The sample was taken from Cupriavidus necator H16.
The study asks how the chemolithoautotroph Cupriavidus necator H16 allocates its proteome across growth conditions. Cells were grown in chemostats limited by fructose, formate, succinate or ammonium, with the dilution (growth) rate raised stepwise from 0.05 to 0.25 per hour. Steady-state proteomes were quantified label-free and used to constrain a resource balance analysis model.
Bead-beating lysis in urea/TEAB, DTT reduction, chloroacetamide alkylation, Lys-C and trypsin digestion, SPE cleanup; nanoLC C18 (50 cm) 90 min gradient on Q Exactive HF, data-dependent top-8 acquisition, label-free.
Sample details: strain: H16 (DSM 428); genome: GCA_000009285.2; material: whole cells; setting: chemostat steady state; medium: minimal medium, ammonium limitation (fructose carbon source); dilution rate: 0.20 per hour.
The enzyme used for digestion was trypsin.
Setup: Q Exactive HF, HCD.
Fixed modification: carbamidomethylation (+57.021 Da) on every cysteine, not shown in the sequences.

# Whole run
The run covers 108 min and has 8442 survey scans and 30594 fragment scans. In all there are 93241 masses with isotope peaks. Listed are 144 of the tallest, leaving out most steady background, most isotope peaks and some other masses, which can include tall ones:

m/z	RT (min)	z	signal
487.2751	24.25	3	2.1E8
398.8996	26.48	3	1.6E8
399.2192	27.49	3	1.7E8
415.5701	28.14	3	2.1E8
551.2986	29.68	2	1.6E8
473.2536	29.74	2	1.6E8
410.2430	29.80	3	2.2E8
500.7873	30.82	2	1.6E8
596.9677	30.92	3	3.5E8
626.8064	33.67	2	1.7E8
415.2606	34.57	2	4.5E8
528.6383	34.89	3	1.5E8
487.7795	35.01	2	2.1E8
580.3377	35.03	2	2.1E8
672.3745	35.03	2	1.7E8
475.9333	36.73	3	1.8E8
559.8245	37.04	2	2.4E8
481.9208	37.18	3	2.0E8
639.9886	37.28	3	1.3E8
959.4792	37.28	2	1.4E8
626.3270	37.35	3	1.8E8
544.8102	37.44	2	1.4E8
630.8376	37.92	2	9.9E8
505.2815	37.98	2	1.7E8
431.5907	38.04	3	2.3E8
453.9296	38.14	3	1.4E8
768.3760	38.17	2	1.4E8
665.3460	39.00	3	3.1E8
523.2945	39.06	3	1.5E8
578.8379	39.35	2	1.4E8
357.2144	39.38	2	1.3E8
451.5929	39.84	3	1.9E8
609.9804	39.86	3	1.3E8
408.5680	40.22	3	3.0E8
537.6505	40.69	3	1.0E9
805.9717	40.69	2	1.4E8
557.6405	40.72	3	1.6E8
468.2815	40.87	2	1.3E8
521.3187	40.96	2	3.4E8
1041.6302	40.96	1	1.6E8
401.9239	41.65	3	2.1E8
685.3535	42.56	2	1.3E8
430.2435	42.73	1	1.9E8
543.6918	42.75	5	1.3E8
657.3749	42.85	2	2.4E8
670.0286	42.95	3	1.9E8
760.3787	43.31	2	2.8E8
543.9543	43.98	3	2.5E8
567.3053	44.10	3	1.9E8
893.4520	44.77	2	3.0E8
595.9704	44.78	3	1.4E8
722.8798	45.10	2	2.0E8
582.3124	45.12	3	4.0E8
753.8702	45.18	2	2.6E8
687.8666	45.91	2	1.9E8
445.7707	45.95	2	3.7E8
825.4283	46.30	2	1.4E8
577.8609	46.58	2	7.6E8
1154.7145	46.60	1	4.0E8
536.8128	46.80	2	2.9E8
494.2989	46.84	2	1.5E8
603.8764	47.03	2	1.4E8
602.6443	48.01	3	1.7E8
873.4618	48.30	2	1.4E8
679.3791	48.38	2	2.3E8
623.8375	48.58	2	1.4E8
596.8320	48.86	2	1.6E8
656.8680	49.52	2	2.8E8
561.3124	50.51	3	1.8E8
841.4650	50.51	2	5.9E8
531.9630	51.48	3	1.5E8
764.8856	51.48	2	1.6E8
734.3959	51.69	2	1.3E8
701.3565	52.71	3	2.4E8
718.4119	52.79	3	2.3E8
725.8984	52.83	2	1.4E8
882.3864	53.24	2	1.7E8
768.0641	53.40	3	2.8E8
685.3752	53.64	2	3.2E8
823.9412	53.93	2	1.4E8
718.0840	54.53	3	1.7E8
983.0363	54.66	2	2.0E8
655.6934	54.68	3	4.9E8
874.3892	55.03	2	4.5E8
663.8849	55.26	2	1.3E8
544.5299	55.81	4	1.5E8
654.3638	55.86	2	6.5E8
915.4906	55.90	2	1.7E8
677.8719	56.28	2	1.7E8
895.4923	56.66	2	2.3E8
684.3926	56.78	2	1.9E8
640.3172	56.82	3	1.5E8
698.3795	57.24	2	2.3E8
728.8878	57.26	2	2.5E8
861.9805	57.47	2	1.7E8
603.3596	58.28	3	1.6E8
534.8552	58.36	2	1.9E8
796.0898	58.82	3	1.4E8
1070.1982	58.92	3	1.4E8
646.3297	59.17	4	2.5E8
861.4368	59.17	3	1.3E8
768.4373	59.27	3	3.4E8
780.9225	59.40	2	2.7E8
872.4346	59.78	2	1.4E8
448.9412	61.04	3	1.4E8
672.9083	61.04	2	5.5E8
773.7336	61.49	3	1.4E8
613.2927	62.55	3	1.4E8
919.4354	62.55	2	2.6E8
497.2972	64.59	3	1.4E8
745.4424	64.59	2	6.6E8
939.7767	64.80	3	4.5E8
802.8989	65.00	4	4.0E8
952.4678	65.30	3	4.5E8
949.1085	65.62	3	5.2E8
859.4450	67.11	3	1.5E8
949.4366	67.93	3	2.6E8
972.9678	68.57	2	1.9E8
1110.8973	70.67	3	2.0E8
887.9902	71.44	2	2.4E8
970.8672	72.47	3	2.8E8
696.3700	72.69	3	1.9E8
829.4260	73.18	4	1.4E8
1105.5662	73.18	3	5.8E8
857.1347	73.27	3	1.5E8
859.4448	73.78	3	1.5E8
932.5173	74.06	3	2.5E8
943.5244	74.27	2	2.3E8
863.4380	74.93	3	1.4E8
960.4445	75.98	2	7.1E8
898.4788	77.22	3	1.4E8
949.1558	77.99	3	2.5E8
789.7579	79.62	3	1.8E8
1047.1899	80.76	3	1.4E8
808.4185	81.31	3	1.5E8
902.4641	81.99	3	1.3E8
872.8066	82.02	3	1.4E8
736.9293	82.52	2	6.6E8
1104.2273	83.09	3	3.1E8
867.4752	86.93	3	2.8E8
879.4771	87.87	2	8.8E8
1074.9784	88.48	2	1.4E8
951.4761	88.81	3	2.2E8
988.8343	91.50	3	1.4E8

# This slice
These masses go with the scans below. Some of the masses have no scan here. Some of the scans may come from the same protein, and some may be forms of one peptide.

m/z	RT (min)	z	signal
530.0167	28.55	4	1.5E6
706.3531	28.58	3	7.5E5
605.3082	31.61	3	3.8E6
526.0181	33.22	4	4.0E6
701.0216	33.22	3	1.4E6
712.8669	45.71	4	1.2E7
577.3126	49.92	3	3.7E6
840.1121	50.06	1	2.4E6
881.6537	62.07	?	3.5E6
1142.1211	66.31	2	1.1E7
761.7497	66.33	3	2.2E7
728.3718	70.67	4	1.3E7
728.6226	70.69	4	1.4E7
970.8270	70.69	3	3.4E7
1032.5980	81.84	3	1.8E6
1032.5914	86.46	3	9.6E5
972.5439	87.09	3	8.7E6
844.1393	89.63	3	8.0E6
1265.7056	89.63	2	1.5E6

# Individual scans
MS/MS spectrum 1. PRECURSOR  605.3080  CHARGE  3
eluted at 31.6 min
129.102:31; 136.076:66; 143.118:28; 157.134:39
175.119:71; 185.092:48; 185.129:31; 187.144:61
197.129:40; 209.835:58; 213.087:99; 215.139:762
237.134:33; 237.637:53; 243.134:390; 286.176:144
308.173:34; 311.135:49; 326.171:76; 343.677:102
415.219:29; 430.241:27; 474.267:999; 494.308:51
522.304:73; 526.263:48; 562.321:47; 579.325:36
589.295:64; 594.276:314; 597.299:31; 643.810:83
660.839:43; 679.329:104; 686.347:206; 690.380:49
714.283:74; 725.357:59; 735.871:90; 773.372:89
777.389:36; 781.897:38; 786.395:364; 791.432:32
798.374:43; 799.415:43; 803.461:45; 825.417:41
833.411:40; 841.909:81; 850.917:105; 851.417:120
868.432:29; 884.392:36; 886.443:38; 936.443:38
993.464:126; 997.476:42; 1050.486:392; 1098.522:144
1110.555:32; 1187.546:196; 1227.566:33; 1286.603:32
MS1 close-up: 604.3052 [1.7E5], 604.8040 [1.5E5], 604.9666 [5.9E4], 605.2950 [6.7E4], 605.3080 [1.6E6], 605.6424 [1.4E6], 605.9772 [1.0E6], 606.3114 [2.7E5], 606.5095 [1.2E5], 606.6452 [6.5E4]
Assignment: LETLAVHGGYSPDPTTR, probability 99%
Interpreted peaks: imm(Y) 136.076 | internal LA-CO 157.134 | y(1) 175.119 | internal SP 185.092 | internal LA 185.129 | internal PD 213.087 | a(2) 215.139 | internal VH 237.134 | y(4) 2+ 237.637 | b(2) 243.134 | internal TLA 286.176 | internal AVH 308.173 | b(3)-H2O 326.171 | y(6) 2+ 343.677 | internal ETLA 415.219 | y(4) 474.267 | y(5) 589.295 | y(11) 2+ 594.276 | y(12) 2+ 643.810 | y(13) 2+ 679.329 | y(6) 686.347 | y(14) 2+ 735.871 | y(7) 773.372 | y(15)-H2O 2+ 777.389 | y(15) 2+ 786.395 | y(16)-H2O 2+ 841.909 | y(16) 2+ 850.917 | y(16) 2+ iso1 851.417 | y(8) 936.443 | y(9) 993.464 | y(10) 1050.486 | b(11)-H2O 1110.555 | y(11) 1187.546 | y(12) 1286.603

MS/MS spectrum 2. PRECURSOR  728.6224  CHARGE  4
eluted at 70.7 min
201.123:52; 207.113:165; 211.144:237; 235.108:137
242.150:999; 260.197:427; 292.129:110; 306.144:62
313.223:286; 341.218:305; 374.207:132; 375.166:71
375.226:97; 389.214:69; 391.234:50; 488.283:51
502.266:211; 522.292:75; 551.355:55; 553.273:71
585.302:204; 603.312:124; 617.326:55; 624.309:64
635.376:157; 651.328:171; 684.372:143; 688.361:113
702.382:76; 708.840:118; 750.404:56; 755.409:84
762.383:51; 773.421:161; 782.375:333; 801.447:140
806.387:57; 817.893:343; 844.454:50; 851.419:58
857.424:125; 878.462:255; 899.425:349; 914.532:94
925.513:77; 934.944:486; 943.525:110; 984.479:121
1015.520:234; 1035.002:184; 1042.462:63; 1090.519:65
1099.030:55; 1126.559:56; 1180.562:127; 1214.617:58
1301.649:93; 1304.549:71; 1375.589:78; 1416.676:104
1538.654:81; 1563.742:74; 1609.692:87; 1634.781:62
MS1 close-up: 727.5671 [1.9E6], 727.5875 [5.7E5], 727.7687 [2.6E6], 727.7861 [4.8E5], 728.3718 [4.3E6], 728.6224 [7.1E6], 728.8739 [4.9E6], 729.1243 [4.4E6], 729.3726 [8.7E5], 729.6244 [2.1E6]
Assignment: AVAVPIYQTVAYAFDSAQHGADLFDLK picked at isotope +1, probability 99%
Interpreted peaks: internal TV 201.123 | internal AY-CO 207.113 | internal PI 211.144 | internal AY 235.108 | b(3) 242.150 | y(2) 260.197 | internal YQ 292.129 | internal AYA 306.144 | a(4) 313.223 | b(4) 341.218 | internal PIY 374.207 | y(3) 375.226 | internal PIYQ 502.266 | y(4) 522.292 | b(6) 551.355 | internal PIYQT 603.312 | y(5) 635.376 | y(12) 2+ 651.328 | internal PIYQTV 702.382 | y(13) 2+ 708.840 | y(6) 750.404 | y(14) 2+ 782.375 | y(15) 2+ 817.893 | y(23) 3+ 857.424 | y(8) 878.462 | y(16) 2+ 899.425 | b(9)-H2O 925.513 | y(17) 2+ 934.944 | b(9) 943.525 | y(18) 2+ 984.479 | y(9) 1015.520 | y(19) 2+ 1035.002 | y(20)-NH3 2+ 1090.519 | y(20) 2+ 1099.030 | y(10)-NH3 1126.559 | y(21) 2+ 1180.562 | y(11) 1214.617 | y(12) 1301.649 | y(13) 1416.676 | y(14) 1563.742 | y(15) 1634.781

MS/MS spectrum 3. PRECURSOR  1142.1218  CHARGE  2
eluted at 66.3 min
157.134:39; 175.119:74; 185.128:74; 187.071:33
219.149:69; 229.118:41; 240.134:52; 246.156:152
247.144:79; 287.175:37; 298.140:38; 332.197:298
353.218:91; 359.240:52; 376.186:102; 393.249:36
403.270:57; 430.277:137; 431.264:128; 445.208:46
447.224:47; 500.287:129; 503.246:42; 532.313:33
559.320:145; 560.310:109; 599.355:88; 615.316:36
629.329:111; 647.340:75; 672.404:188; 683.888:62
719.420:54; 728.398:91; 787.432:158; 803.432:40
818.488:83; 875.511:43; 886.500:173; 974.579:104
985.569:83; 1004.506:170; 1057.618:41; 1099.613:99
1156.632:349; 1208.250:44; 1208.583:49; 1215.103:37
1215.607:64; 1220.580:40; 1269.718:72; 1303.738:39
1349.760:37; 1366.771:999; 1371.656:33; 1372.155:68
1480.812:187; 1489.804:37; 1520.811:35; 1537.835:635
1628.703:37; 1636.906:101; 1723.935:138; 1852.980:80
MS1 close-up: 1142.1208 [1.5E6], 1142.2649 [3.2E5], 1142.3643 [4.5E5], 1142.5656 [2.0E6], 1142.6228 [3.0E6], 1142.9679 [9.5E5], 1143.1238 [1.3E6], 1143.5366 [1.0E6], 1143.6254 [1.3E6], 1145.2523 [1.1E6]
Assignment: AIFVESVGNPLGNVVDIEAIAR, probability 99%
Interpreted peaks: a(2) 157.134 | y(1) 175.119 | b(2) 185.128 | internal FV-CO 219.149 | internal VE 229.118 | y(2) 246.156 | internal FV 247.144 | b(3) 332.197 | y(3) 359.240 | internal FVE 376.186 | a(4) 403.270 | y(4) 430.277 | b(4) 431.264 | a(5) 532.313 | y(5) 559.320 | b(5) 560.310 | b(6)-H2O 629.329 | b(6) 647.340 | y(6) 672.404 | y(13) 2+ 683.888 | b(7)-H2O 728.398 | y(7) 787.432 | b(8) 803.432 | y(8) 886.500 | y(9) 985.569 | y(10) 1099.613 | y(11) 1156.632 | y(12) 1269.718 | y(13) 1366.771 | y(14) 1480.812 | y(15)-NH3 1520.811 | y(15) 1537.835 | y(16) 1636.906 | y(17) 1723.935 | y(18) 1852.980

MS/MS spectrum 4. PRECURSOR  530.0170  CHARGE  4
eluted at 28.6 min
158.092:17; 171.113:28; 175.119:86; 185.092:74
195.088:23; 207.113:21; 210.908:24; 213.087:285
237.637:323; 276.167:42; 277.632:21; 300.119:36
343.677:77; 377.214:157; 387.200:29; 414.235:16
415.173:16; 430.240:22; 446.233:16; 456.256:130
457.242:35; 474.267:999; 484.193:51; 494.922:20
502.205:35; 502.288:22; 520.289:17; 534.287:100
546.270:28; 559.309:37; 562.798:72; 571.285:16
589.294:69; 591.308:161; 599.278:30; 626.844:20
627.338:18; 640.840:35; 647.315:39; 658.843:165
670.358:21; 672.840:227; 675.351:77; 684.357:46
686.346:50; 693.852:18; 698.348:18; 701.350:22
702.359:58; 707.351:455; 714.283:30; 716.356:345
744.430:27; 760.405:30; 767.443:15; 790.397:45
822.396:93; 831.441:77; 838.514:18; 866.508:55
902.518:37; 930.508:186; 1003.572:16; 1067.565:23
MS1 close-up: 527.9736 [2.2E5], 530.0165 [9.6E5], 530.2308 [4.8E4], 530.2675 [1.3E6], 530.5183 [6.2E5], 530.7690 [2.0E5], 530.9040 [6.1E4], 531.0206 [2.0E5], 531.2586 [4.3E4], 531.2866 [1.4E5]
Against scan 1, the neutral mass is about 303.14 Da heavier. Recurring here: scan 1's y(1), y(4), y(4) 2+, y(5), y(6) and y(6) 2+. Shifted by that mass: that scan's b(2) to 546.270 (b(4) here).
Assignment: M[Oxidation]RLETLAVHGGYSPDPTTR, probability 99%
Interpreted peaks: y(1)-NH3 158.092 | internal AV 171.113 | y(1) 175.119 | internal SP 185.092 | internal HG 195.088 | internal PD 213.087 | y(4) 2+ 237.637 | y(2) 276.167 | internal SPD 300.119 | y(6) 2+ 343.677 | y(3) 377.214 | internal HGGY 415.173 | y(4)-H2O 456.256 | y(4)-NH3 457.242 | y(4) 474.267 | b(9) 2+ 534.287 | b(4) 546.270 | b(10) 2+ 562.798 | y(5)-H2O 571.285 | y(5) 589.294 | b(11) 2+ 591.308 | b(5) 647.315 | b(12) 2+ 672.840 | y(6) 686.346 | b(13)-H2O 2+ 707.351 | b(13) 2+ 716.356 | b(6) 760.405 | b(7)-CH4SO 767.443 | b(15) 2+ 822.396 | b(7) 831.441 | b(8)-CH4SO 866.508 | a(8) 902.518 | b(8) 930.508 | b(9)-CH4SO 1003.572 | b(9) 1067.565

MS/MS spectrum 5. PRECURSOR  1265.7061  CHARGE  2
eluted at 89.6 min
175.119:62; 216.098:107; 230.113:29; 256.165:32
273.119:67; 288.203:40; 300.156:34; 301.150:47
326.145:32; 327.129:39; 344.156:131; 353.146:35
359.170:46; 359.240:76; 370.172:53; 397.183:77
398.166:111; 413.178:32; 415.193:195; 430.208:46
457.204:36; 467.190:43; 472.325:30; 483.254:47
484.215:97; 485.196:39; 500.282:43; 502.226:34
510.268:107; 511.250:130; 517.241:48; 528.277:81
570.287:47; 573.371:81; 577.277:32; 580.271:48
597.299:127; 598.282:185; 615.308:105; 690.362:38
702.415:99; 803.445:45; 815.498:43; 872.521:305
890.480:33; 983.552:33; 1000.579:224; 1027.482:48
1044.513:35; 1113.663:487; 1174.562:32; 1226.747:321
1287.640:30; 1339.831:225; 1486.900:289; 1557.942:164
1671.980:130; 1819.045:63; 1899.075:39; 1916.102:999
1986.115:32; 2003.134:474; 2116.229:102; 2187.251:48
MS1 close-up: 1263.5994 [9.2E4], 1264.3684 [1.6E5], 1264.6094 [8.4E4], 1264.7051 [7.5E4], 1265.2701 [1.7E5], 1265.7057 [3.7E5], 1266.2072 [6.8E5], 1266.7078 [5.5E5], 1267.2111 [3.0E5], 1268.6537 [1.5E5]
Assignment: NTGAALSPFNAFLILQGIETLALR, probability 99%
Interpreted peaks: y(1) 175.119 | b(2) 216.098 | internal TGA 230.113 | internal AAL 256.165 | b(3) 273.119 | y(2) 288.203 | internal GIE 300.156 | internal TGAA 301.150 | b(4)-H2O 326.145 | b(4)-NH3 327.129 | b(4) 344.156 | internal PFN 359.170 | y(3) 359.240 | b(5)-H2O 397.183 | b(5)-NH3 398.166 | b(5) 415.193 | internal PFNA 430.208 | y(4) 472.325 | a(6) 500.282 | b(6)-H2O 510.268 | b(6)-NH3 511.250 | b(6) 528.277 | y(5) 573.371 | internal PFNAF 577.277 | b(7)-H2O 597.299 | b(7)-NH3 598.282 | b(7) 615.308 | internal PFNAFL 690.362 | y(6) 702.415 | y(7) 815.498 | y(8) 872.521 | y(9)-NH3 983.552 | y(9) 1000.579 | b(11)-NH3 1027.482 | b(11) 1044.513 | y(10) 1113.663 | b(12)-NH3 1174.562 | y(11) 1226.747 | b(13)-NH3 1287.640 | y(12) 1339.831 | y(13) 1486.900 | y(14) 1557.942 | y(15) 1671.980 | y(16) 1819.045 | y(17)-NH3 1899.075 | y(17) 1916.102 | y(18)-NH3 1986.115 | y(18) 2003.134 | y(19) 2116.229 | y(20) 2187.251

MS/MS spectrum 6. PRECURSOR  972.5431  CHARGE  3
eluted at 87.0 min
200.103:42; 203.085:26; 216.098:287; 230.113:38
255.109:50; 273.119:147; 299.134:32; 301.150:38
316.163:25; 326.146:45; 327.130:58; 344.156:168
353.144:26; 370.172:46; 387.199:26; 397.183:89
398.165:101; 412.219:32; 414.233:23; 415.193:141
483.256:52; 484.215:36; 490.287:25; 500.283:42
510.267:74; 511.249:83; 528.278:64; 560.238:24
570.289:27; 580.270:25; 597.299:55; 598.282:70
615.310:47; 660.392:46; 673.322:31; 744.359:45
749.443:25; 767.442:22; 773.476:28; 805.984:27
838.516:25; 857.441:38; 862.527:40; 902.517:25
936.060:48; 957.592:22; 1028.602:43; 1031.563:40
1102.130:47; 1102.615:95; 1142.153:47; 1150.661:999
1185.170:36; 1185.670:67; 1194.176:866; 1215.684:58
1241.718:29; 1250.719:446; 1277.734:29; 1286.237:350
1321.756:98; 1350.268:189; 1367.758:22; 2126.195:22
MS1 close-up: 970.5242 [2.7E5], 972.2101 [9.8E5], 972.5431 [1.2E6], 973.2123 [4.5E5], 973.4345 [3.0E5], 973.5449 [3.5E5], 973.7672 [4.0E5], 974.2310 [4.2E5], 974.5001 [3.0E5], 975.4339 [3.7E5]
Assignment: NTGAALSPFNAFLILQGIETLALRLDR picked at isotope +1, probability 99%
Interpreted peaks: internal GAA 200.103 | b(2) 216.098 | internal TGA 230.113 | b(3)-H2O 255.109 | b(3) 273.119 | internal TGAA 301.150 | a(4) 316.163 | b(4)-H2O 326.146 | b(4)-NH3 327.130 | b(4) 344.156 | a(5) 387.199 | b(5)-H2O 397.183 | b(5)-NH3 398.165 | b(5) 415.193 | a(6) 500.283 | b(6)-H2O 510.267 | b(6)-NH3 511.249 | b(6) 528.278 | b(7)-H2O 597.299 | b(7)-NH3 598.282 | b(7) 615.310 | y(13) 2+ 749.443 | y(14) 2+ 805.984 | y(15) 2+ 862.527 | y(16) 2+ 936.060 | y(8) 957.592 | y(18) 2+ 1028.602 | y(19) 2+ 1102.130 | y(20)-NH3 2+ 1142.153 | y(20) 2+ 1150.661 | y(21)-H2O 2+ 1185.170 | y(21)-NH3 2+ 1185.670 | y(21) 2+ 1194.176 | y(22)-H2O 2+ 1241.718 | y(22) 2+ 1250.719 | y(23)-NH3 2+ 1277.734 | y(23) 2+ 1286.237 | y(24) 2+ 1321.756 | y(25) 2+ 1350.268 | y(12)-NH3 1367.758

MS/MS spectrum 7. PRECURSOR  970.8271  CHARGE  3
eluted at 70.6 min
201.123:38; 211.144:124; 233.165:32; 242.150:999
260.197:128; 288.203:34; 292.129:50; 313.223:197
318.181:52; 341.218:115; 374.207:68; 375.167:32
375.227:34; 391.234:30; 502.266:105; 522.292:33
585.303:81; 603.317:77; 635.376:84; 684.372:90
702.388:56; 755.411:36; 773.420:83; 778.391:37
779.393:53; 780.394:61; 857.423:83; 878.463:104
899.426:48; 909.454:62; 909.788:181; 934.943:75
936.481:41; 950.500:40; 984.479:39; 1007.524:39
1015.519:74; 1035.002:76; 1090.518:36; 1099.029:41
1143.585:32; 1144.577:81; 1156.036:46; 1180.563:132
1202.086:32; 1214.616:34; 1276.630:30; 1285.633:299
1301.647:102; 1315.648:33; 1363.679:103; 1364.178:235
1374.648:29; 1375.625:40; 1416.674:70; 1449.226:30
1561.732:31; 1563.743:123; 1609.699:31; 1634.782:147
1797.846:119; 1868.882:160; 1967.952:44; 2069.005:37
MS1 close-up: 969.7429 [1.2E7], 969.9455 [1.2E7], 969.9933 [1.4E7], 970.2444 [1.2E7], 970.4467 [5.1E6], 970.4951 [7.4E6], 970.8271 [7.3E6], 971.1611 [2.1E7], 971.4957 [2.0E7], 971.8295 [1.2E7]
Assignment: AVAVPIYQTVAYAFDSAQHGADLFDLK, probability 99%
Interpreted peaks: internal TV 201.123 | internal PI 211.144 | b(3) 242.150 | y(2) 260.197 | internal YQ 292.129 | a(4) 313.223 | b(4) 341.218 | internal PIY 374.207 | y(3) 375.227 | internal PIYQ 502.266 | y(4) 522.292 | internal PIYQT 603.317 | y(5) 635.376 | y(8) 878.463 | y(16) 2+ 899.426 | y(17) 2+ 934.943 | y(18) 2+ 984.479 | y(9) 1015.519 | y(19) 2+ 1035.002 | y(20)-NH3 2+ 1090.518 | y(20) 2+ 1099.029 | y(10) 1143.585 | y(21) 2+ 1180.563 | y(11) 1214.616 | y(23)-H2O 2+ 1276.630 | y(23) 2+ 1285.633 | y(12) 1301.647 | y(13) 1416.674 | y(14) 1563.743 | y(15) 1634.782 | y(16) 1797.846 | y(17) 1868.882 | y(18) 1967.952 | y(19) 2069.005

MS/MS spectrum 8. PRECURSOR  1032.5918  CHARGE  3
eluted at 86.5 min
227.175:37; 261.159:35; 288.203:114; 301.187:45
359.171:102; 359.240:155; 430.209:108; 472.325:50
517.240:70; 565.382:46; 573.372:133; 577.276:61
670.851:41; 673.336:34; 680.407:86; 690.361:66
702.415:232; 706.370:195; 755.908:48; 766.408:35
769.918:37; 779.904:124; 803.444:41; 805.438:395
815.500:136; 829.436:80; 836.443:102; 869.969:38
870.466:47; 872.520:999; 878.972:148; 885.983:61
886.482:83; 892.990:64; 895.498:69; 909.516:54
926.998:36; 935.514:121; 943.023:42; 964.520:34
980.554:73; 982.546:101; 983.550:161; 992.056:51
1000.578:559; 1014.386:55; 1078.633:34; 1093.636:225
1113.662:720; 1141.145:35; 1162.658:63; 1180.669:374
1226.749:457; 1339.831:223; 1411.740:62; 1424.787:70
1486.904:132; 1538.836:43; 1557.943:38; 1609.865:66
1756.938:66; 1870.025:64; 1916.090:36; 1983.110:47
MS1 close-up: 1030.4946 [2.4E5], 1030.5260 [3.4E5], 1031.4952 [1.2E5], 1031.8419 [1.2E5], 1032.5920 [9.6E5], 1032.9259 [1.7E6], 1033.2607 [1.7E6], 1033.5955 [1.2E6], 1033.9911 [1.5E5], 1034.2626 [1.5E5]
Against scan 5, this peptide measures about 565.36 Da heavier. Shared peaks include scan 5's y(8), y(9), y(10), y(11), y(12), y(13), y(14) and y(17). Moved by the same mass: that scan's b(4) to 909.516 (b(9) here), b(5) to 980.554 (b(10) here), b(6) to 1093.636 (b(11) here), b(7) to 1180.669 (b(12) here), b(11) to 1609.865 (b(16) here).
Assignment: VVPLRN[Deamidated]TGAALSPFNAFLILQGIETLALR, probability 98%
Interpreted peaks: internal LI 227.175 | internal FL 261.159 | y(2) 288.203 | internal PFN 359.171 | y(3) 359.240 | internal PFNA 430.209 | y(4) 472.325 | b(5) 565.382 | y(5) 573.372 | internal PFNAF 577.276 | b(6) 680.407 | internal PFNAFL 690.361 | y(6) 702.415 | b(15) 2+ 769.918 | b(16) 2+ 805.438 | y(7) 815.500 | b(17)-H2O 2+ 869.969 | b(17)-NH3 2+ 870.466 | y(8) 872.520 | b(17) 2+ 878.972 | b(9) 909.516 | b(18)-NH3 2+ 926.998 | b(18) 2+ 935.514 | b(10) 980.554 | y(9)-NH3 983.550 | b(19) 2+ 992.056 | y(9) 1000.578 | b(11) 1093.636 | y(10) 1113.662 | b(22) 2+ 1141.145 | b(12)-H2O 1162.658 | b(12) 1180.669 | y(11) 1226.749 | y(12) 1339.831 | b(14) 1424.787 | y(13) 1486.904 | b(15) 1538.836 | y(14) 1557.943 | b(16) 1609.865 | b(17) 1756.938 | b(18) 1870.025 | y(17) 1916.090 | b(19) 1983.110

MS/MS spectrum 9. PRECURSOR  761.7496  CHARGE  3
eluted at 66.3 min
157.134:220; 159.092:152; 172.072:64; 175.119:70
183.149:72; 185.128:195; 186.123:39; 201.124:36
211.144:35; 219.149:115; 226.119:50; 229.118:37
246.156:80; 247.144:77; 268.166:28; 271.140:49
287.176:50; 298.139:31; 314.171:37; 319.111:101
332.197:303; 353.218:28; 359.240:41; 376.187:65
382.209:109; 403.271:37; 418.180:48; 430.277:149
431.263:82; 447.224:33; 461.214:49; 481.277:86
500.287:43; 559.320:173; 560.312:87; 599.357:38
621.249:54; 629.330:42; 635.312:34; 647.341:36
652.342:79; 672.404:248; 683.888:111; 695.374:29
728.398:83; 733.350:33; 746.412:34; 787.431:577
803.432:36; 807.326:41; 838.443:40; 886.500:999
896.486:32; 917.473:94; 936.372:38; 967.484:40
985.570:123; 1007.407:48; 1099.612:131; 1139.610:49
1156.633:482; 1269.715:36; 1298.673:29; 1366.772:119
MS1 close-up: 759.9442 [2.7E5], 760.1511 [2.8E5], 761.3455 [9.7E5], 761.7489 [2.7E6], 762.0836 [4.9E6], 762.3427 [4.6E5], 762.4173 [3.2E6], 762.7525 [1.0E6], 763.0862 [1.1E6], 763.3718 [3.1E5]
Same neutral mass as scan 3, at another charge and at about the same time. The peaks in common include scan 3's y(7), y(8), y(9), y(10), y(11), y(12), y(13) and y(13) 2+.
Assignment: AIFVESVGNPLGNVVDIEAIAR, probability 99%
Interpreted peaks: a(2) 157.134 | internal GN 172.072 | y(1) 175.119 | internal PL-CO 183.149 | b(2) 185.128 | internal VE-CO 201.124 | internal PL 211.144 | internal FV-CO 219.149 | internal VE 229.118 | y(2) 246.156 | internal FV 247.144 | internal PLG 268.166 | internal VGN 271.140 | internal VVD 314.171 | b(3) 332.197 | y(3) 359.240 | internal FVE 376.187 | internal GNPL 382.209 | a(4) 403.271 | y(4) 430.277 | b(4) 431.263 | internal PLGNV 481.277 | y(5) 559.320 | b(5) 560.312 | b(6)-H2O 629.330 | b(6) 647.341 | y(6) 672.404 | y(13) 2+ 683.888 | b(7)-H2O 728.398 | b(7) 746.412 | y(7) 787.431 | b(8) 803.432 | y(8) 886.500 | b(9) 917.473 | y(9) 985.570 | y(10) 1099.612 | y(11)-NH3 1139.610 | y(11) 1156.633 | y(12) 1269.715 | b(13) 1298.673 | y(13) 1366.772

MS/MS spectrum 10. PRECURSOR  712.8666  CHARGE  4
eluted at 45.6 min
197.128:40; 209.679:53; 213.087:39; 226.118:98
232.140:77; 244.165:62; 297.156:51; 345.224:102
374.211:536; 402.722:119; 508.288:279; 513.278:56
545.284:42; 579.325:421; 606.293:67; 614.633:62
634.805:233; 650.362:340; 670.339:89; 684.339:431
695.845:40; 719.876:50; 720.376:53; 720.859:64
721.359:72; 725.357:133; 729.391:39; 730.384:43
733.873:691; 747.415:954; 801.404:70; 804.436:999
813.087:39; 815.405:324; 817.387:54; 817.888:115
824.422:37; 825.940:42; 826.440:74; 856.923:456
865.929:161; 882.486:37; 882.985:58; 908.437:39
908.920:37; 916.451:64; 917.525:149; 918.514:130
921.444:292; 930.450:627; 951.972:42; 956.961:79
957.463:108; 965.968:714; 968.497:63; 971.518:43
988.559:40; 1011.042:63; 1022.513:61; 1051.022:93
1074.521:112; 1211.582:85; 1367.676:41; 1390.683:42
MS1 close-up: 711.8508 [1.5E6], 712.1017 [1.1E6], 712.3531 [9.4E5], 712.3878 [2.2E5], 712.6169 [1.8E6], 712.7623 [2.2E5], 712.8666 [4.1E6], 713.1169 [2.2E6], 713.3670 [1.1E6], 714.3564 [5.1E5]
Assignment: RLNEPDVSYHGVVYTEALGPAAYIGR picked at isotope +1, probability 99%
Interpreted peaks: internal PD 213.087 | internal GPA 226.118 | y(2) 232.140 | b(5)-NH3 2+ 297.156 | y(3) 345.224 | y(7) 2+ 374.211 | y(8) 2+ 402.722 | y(4) 508.288 | b(4) 513.278 | y(5) 579.325 | b(10) 2+ 606.293 | b(11) 2+ 634.805 | y(6) 650.362 | b(12) 2+ 684.339 | b(6) 725.357 | y(7)-NH3 730.384 | b(13) 2+ 733.873 | y(7) 747.415 | y(8) 804.436 | b(14) 2+ 815.405 | b(7) 824.422 | b(15)-H2O 2+ 856.923 | b(15) 2+ 865.929 | y(9) 917.525 | b(16)-H2O 2+ 921.444 | b(16) 2+ 930.450 | b(17)-H2O 2+ 956.961 | b(17)-NH3 2+ 957.463 | b(17) 2+ 965.968 | y(10) 988.559 | b(18) 2+ 1022.513 | b(19) 2+ 1051.022 | b(9) 1074.521 | b(10) 1211.582 | b(12) 1367.676

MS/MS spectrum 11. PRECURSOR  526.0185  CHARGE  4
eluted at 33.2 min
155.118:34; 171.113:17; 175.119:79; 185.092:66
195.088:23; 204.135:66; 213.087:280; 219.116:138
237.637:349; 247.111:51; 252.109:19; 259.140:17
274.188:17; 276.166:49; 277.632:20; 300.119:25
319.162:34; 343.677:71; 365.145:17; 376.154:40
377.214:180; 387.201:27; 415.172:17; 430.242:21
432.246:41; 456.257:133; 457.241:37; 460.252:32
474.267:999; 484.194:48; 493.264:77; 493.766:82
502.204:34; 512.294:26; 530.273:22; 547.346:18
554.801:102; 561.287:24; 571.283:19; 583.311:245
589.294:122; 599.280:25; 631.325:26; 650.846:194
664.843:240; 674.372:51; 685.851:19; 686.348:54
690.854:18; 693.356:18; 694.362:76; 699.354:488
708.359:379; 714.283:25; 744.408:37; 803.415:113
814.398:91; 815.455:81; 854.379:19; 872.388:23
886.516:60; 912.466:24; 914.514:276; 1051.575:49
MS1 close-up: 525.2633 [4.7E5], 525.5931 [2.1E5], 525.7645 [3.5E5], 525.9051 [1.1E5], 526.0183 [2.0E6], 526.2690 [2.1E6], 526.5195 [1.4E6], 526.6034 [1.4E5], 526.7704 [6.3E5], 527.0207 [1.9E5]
Against scan 4, this peptide measures about 15.99 Da lighter. The peaks in common include that scan's y(1), y(2), y(3), y(4), y(4) 2+, y(5), y(6) and y(6) 2+. Shifted by that mass: scan 4's b(4) to 530.273, b(5) to 631.325, b(6) to 744.408, b(8) to 914.514, b(9) to 1051.575.
Assignment: MRLETLAVHGGYSPDPTTR, probability 99%
Interpreted peaks: internal AV 171.113 | y(1) 175.119 | internal SP 185.092 | internal HG 195.088 | internal PD 213.087 | y(4) 2+ 237.637 | internal HGG 252.109 | y(2)-NH3 259.140 | y(2) 276.166 | internal SPD 300.119 | y(6) 2+ 343.677 | internal GGYS 365.145 | y(3) 377.214 | internal HGGY 415.172 | y(4)-H2O 456.257 | y(4)-NH3 457.241 | y(4) 474.267 | b(4) 530.273 | b(10) 2+ 554.801 | y(5)-H2O 571.283 | b(11) 2+ 583.311 | y(5) 589.294 | b(5) 631.325 | b(12) 2+ 664.843 | y(6) 686.348 | b(13)-H2O 2+ 699.354 | b(13) 2+ 708.359 | b(6) 744.408 | b(15) 2+ 814.398 | a(8) 886.516 | b(8) 914.514 | b(9) 1051.575

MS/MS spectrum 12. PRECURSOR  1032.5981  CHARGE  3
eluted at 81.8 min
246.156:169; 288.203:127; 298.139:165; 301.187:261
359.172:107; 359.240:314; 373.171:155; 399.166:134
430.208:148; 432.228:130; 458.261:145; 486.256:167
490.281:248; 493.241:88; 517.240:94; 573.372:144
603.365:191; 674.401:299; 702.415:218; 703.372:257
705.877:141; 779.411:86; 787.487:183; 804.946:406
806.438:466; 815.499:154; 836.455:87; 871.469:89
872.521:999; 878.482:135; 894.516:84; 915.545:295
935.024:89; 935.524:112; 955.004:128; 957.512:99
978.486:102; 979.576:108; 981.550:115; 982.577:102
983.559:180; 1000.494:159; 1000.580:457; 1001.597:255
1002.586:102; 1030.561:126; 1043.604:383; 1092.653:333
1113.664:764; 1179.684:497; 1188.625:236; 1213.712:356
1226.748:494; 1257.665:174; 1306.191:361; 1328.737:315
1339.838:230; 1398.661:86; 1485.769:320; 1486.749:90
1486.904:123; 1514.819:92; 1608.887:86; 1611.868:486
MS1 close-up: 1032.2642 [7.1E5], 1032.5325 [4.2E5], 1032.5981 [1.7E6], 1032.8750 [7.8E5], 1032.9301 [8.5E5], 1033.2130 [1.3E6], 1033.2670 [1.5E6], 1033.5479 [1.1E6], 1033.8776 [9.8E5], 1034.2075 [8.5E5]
Assignment: VVPLRNTGAALSPFNAFLILQGIETLALR picked at isotope +1, probability 99%
Interpreted peaks: y(2) 288.203 | internal PFN 359.172 | y(3) 359.240 | internal PFNA 430.208 | y(5) 573.372 | y(6) 702.415 | b(16) 2+ 804.946 | y(7) 815.499 | y(8) 872.521 | b(17) 2+ 878.482 | b(18) 2+ 935.024 | b(18) 2+ iso1 935.524 | b(10) 979.576 | y(9)-H2O 982.577 | y(9)-NH3 983.559 | y(9) 1000.580 | b(11) 1092.653 | y(10) 1113.664 | b(12) 1179.684 | y(11) 1226.748 | y(12) 1339.838 | y(13) 1486.904 | b(16) 1608.887

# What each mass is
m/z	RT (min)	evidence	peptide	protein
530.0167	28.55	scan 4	M[Oxidation]RLETLAVHGGYSPDPTTR	metY2
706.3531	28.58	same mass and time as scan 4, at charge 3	M[Oxidation]RLETLAVHGGYSPDPTTR	metY2
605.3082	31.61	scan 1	LETLAVHGGYSPDPTTR	metY2
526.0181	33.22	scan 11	MRLETLAVHGGYSPDPTTR	metY2
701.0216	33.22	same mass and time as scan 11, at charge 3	MRLETLAVHGGYSPDPTTR	metY2
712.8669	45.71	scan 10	RLNEPDVSYHGVVYTEALGPAAYIGR picked at isotope +1	metY2
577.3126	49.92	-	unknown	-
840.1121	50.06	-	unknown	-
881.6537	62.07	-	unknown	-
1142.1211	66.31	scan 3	AIFVESVGNPLGNVVDIEAIAR	metY2
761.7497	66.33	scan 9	AIFVESVGNPLGNVVDIEAIAR	metY2
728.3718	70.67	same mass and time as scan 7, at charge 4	AVAVPIYQTVAYAFDSAQHGADLFDLK	metY2
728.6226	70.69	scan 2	AVAVPIYQTVAYAFDSAQHGADLFDLK picked at isotope +1	metY2
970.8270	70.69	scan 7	AVAVPIYQTVAYAFDSAQHGADLFDLK	metY2
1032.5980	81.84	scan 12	VVPLRNTGAALSPFNAFLILQGIETLALR picked at isotope +1	metY2
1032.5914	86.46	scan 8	VVPLRN[Deamidated]TGAALSPFNAFLILQGIETLALR	metY2
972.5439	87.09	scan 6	NTGAALSPFNAFLILQGIETLALRLDR picked at isotope +1	metY2
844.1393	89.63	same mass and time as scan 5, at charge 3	NTGAALSPFNAFLILQGIETLALR	metY2
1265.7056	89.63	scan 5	NTGAALSPFNAFLILQGIETLALR	metY2

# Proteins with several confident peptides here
- Scans 1, 2, 3, 4, 5, 6, 7, 8, 9, 10, 11 and 12: 8 peptides of Aminotransferase class I/II-fold pyridoxal phosphate-dependent enzyme (metY2, Q0JZ13). These scans cover residues 1-46, 146-167, 234-259 and 262-293 of its 424 residues.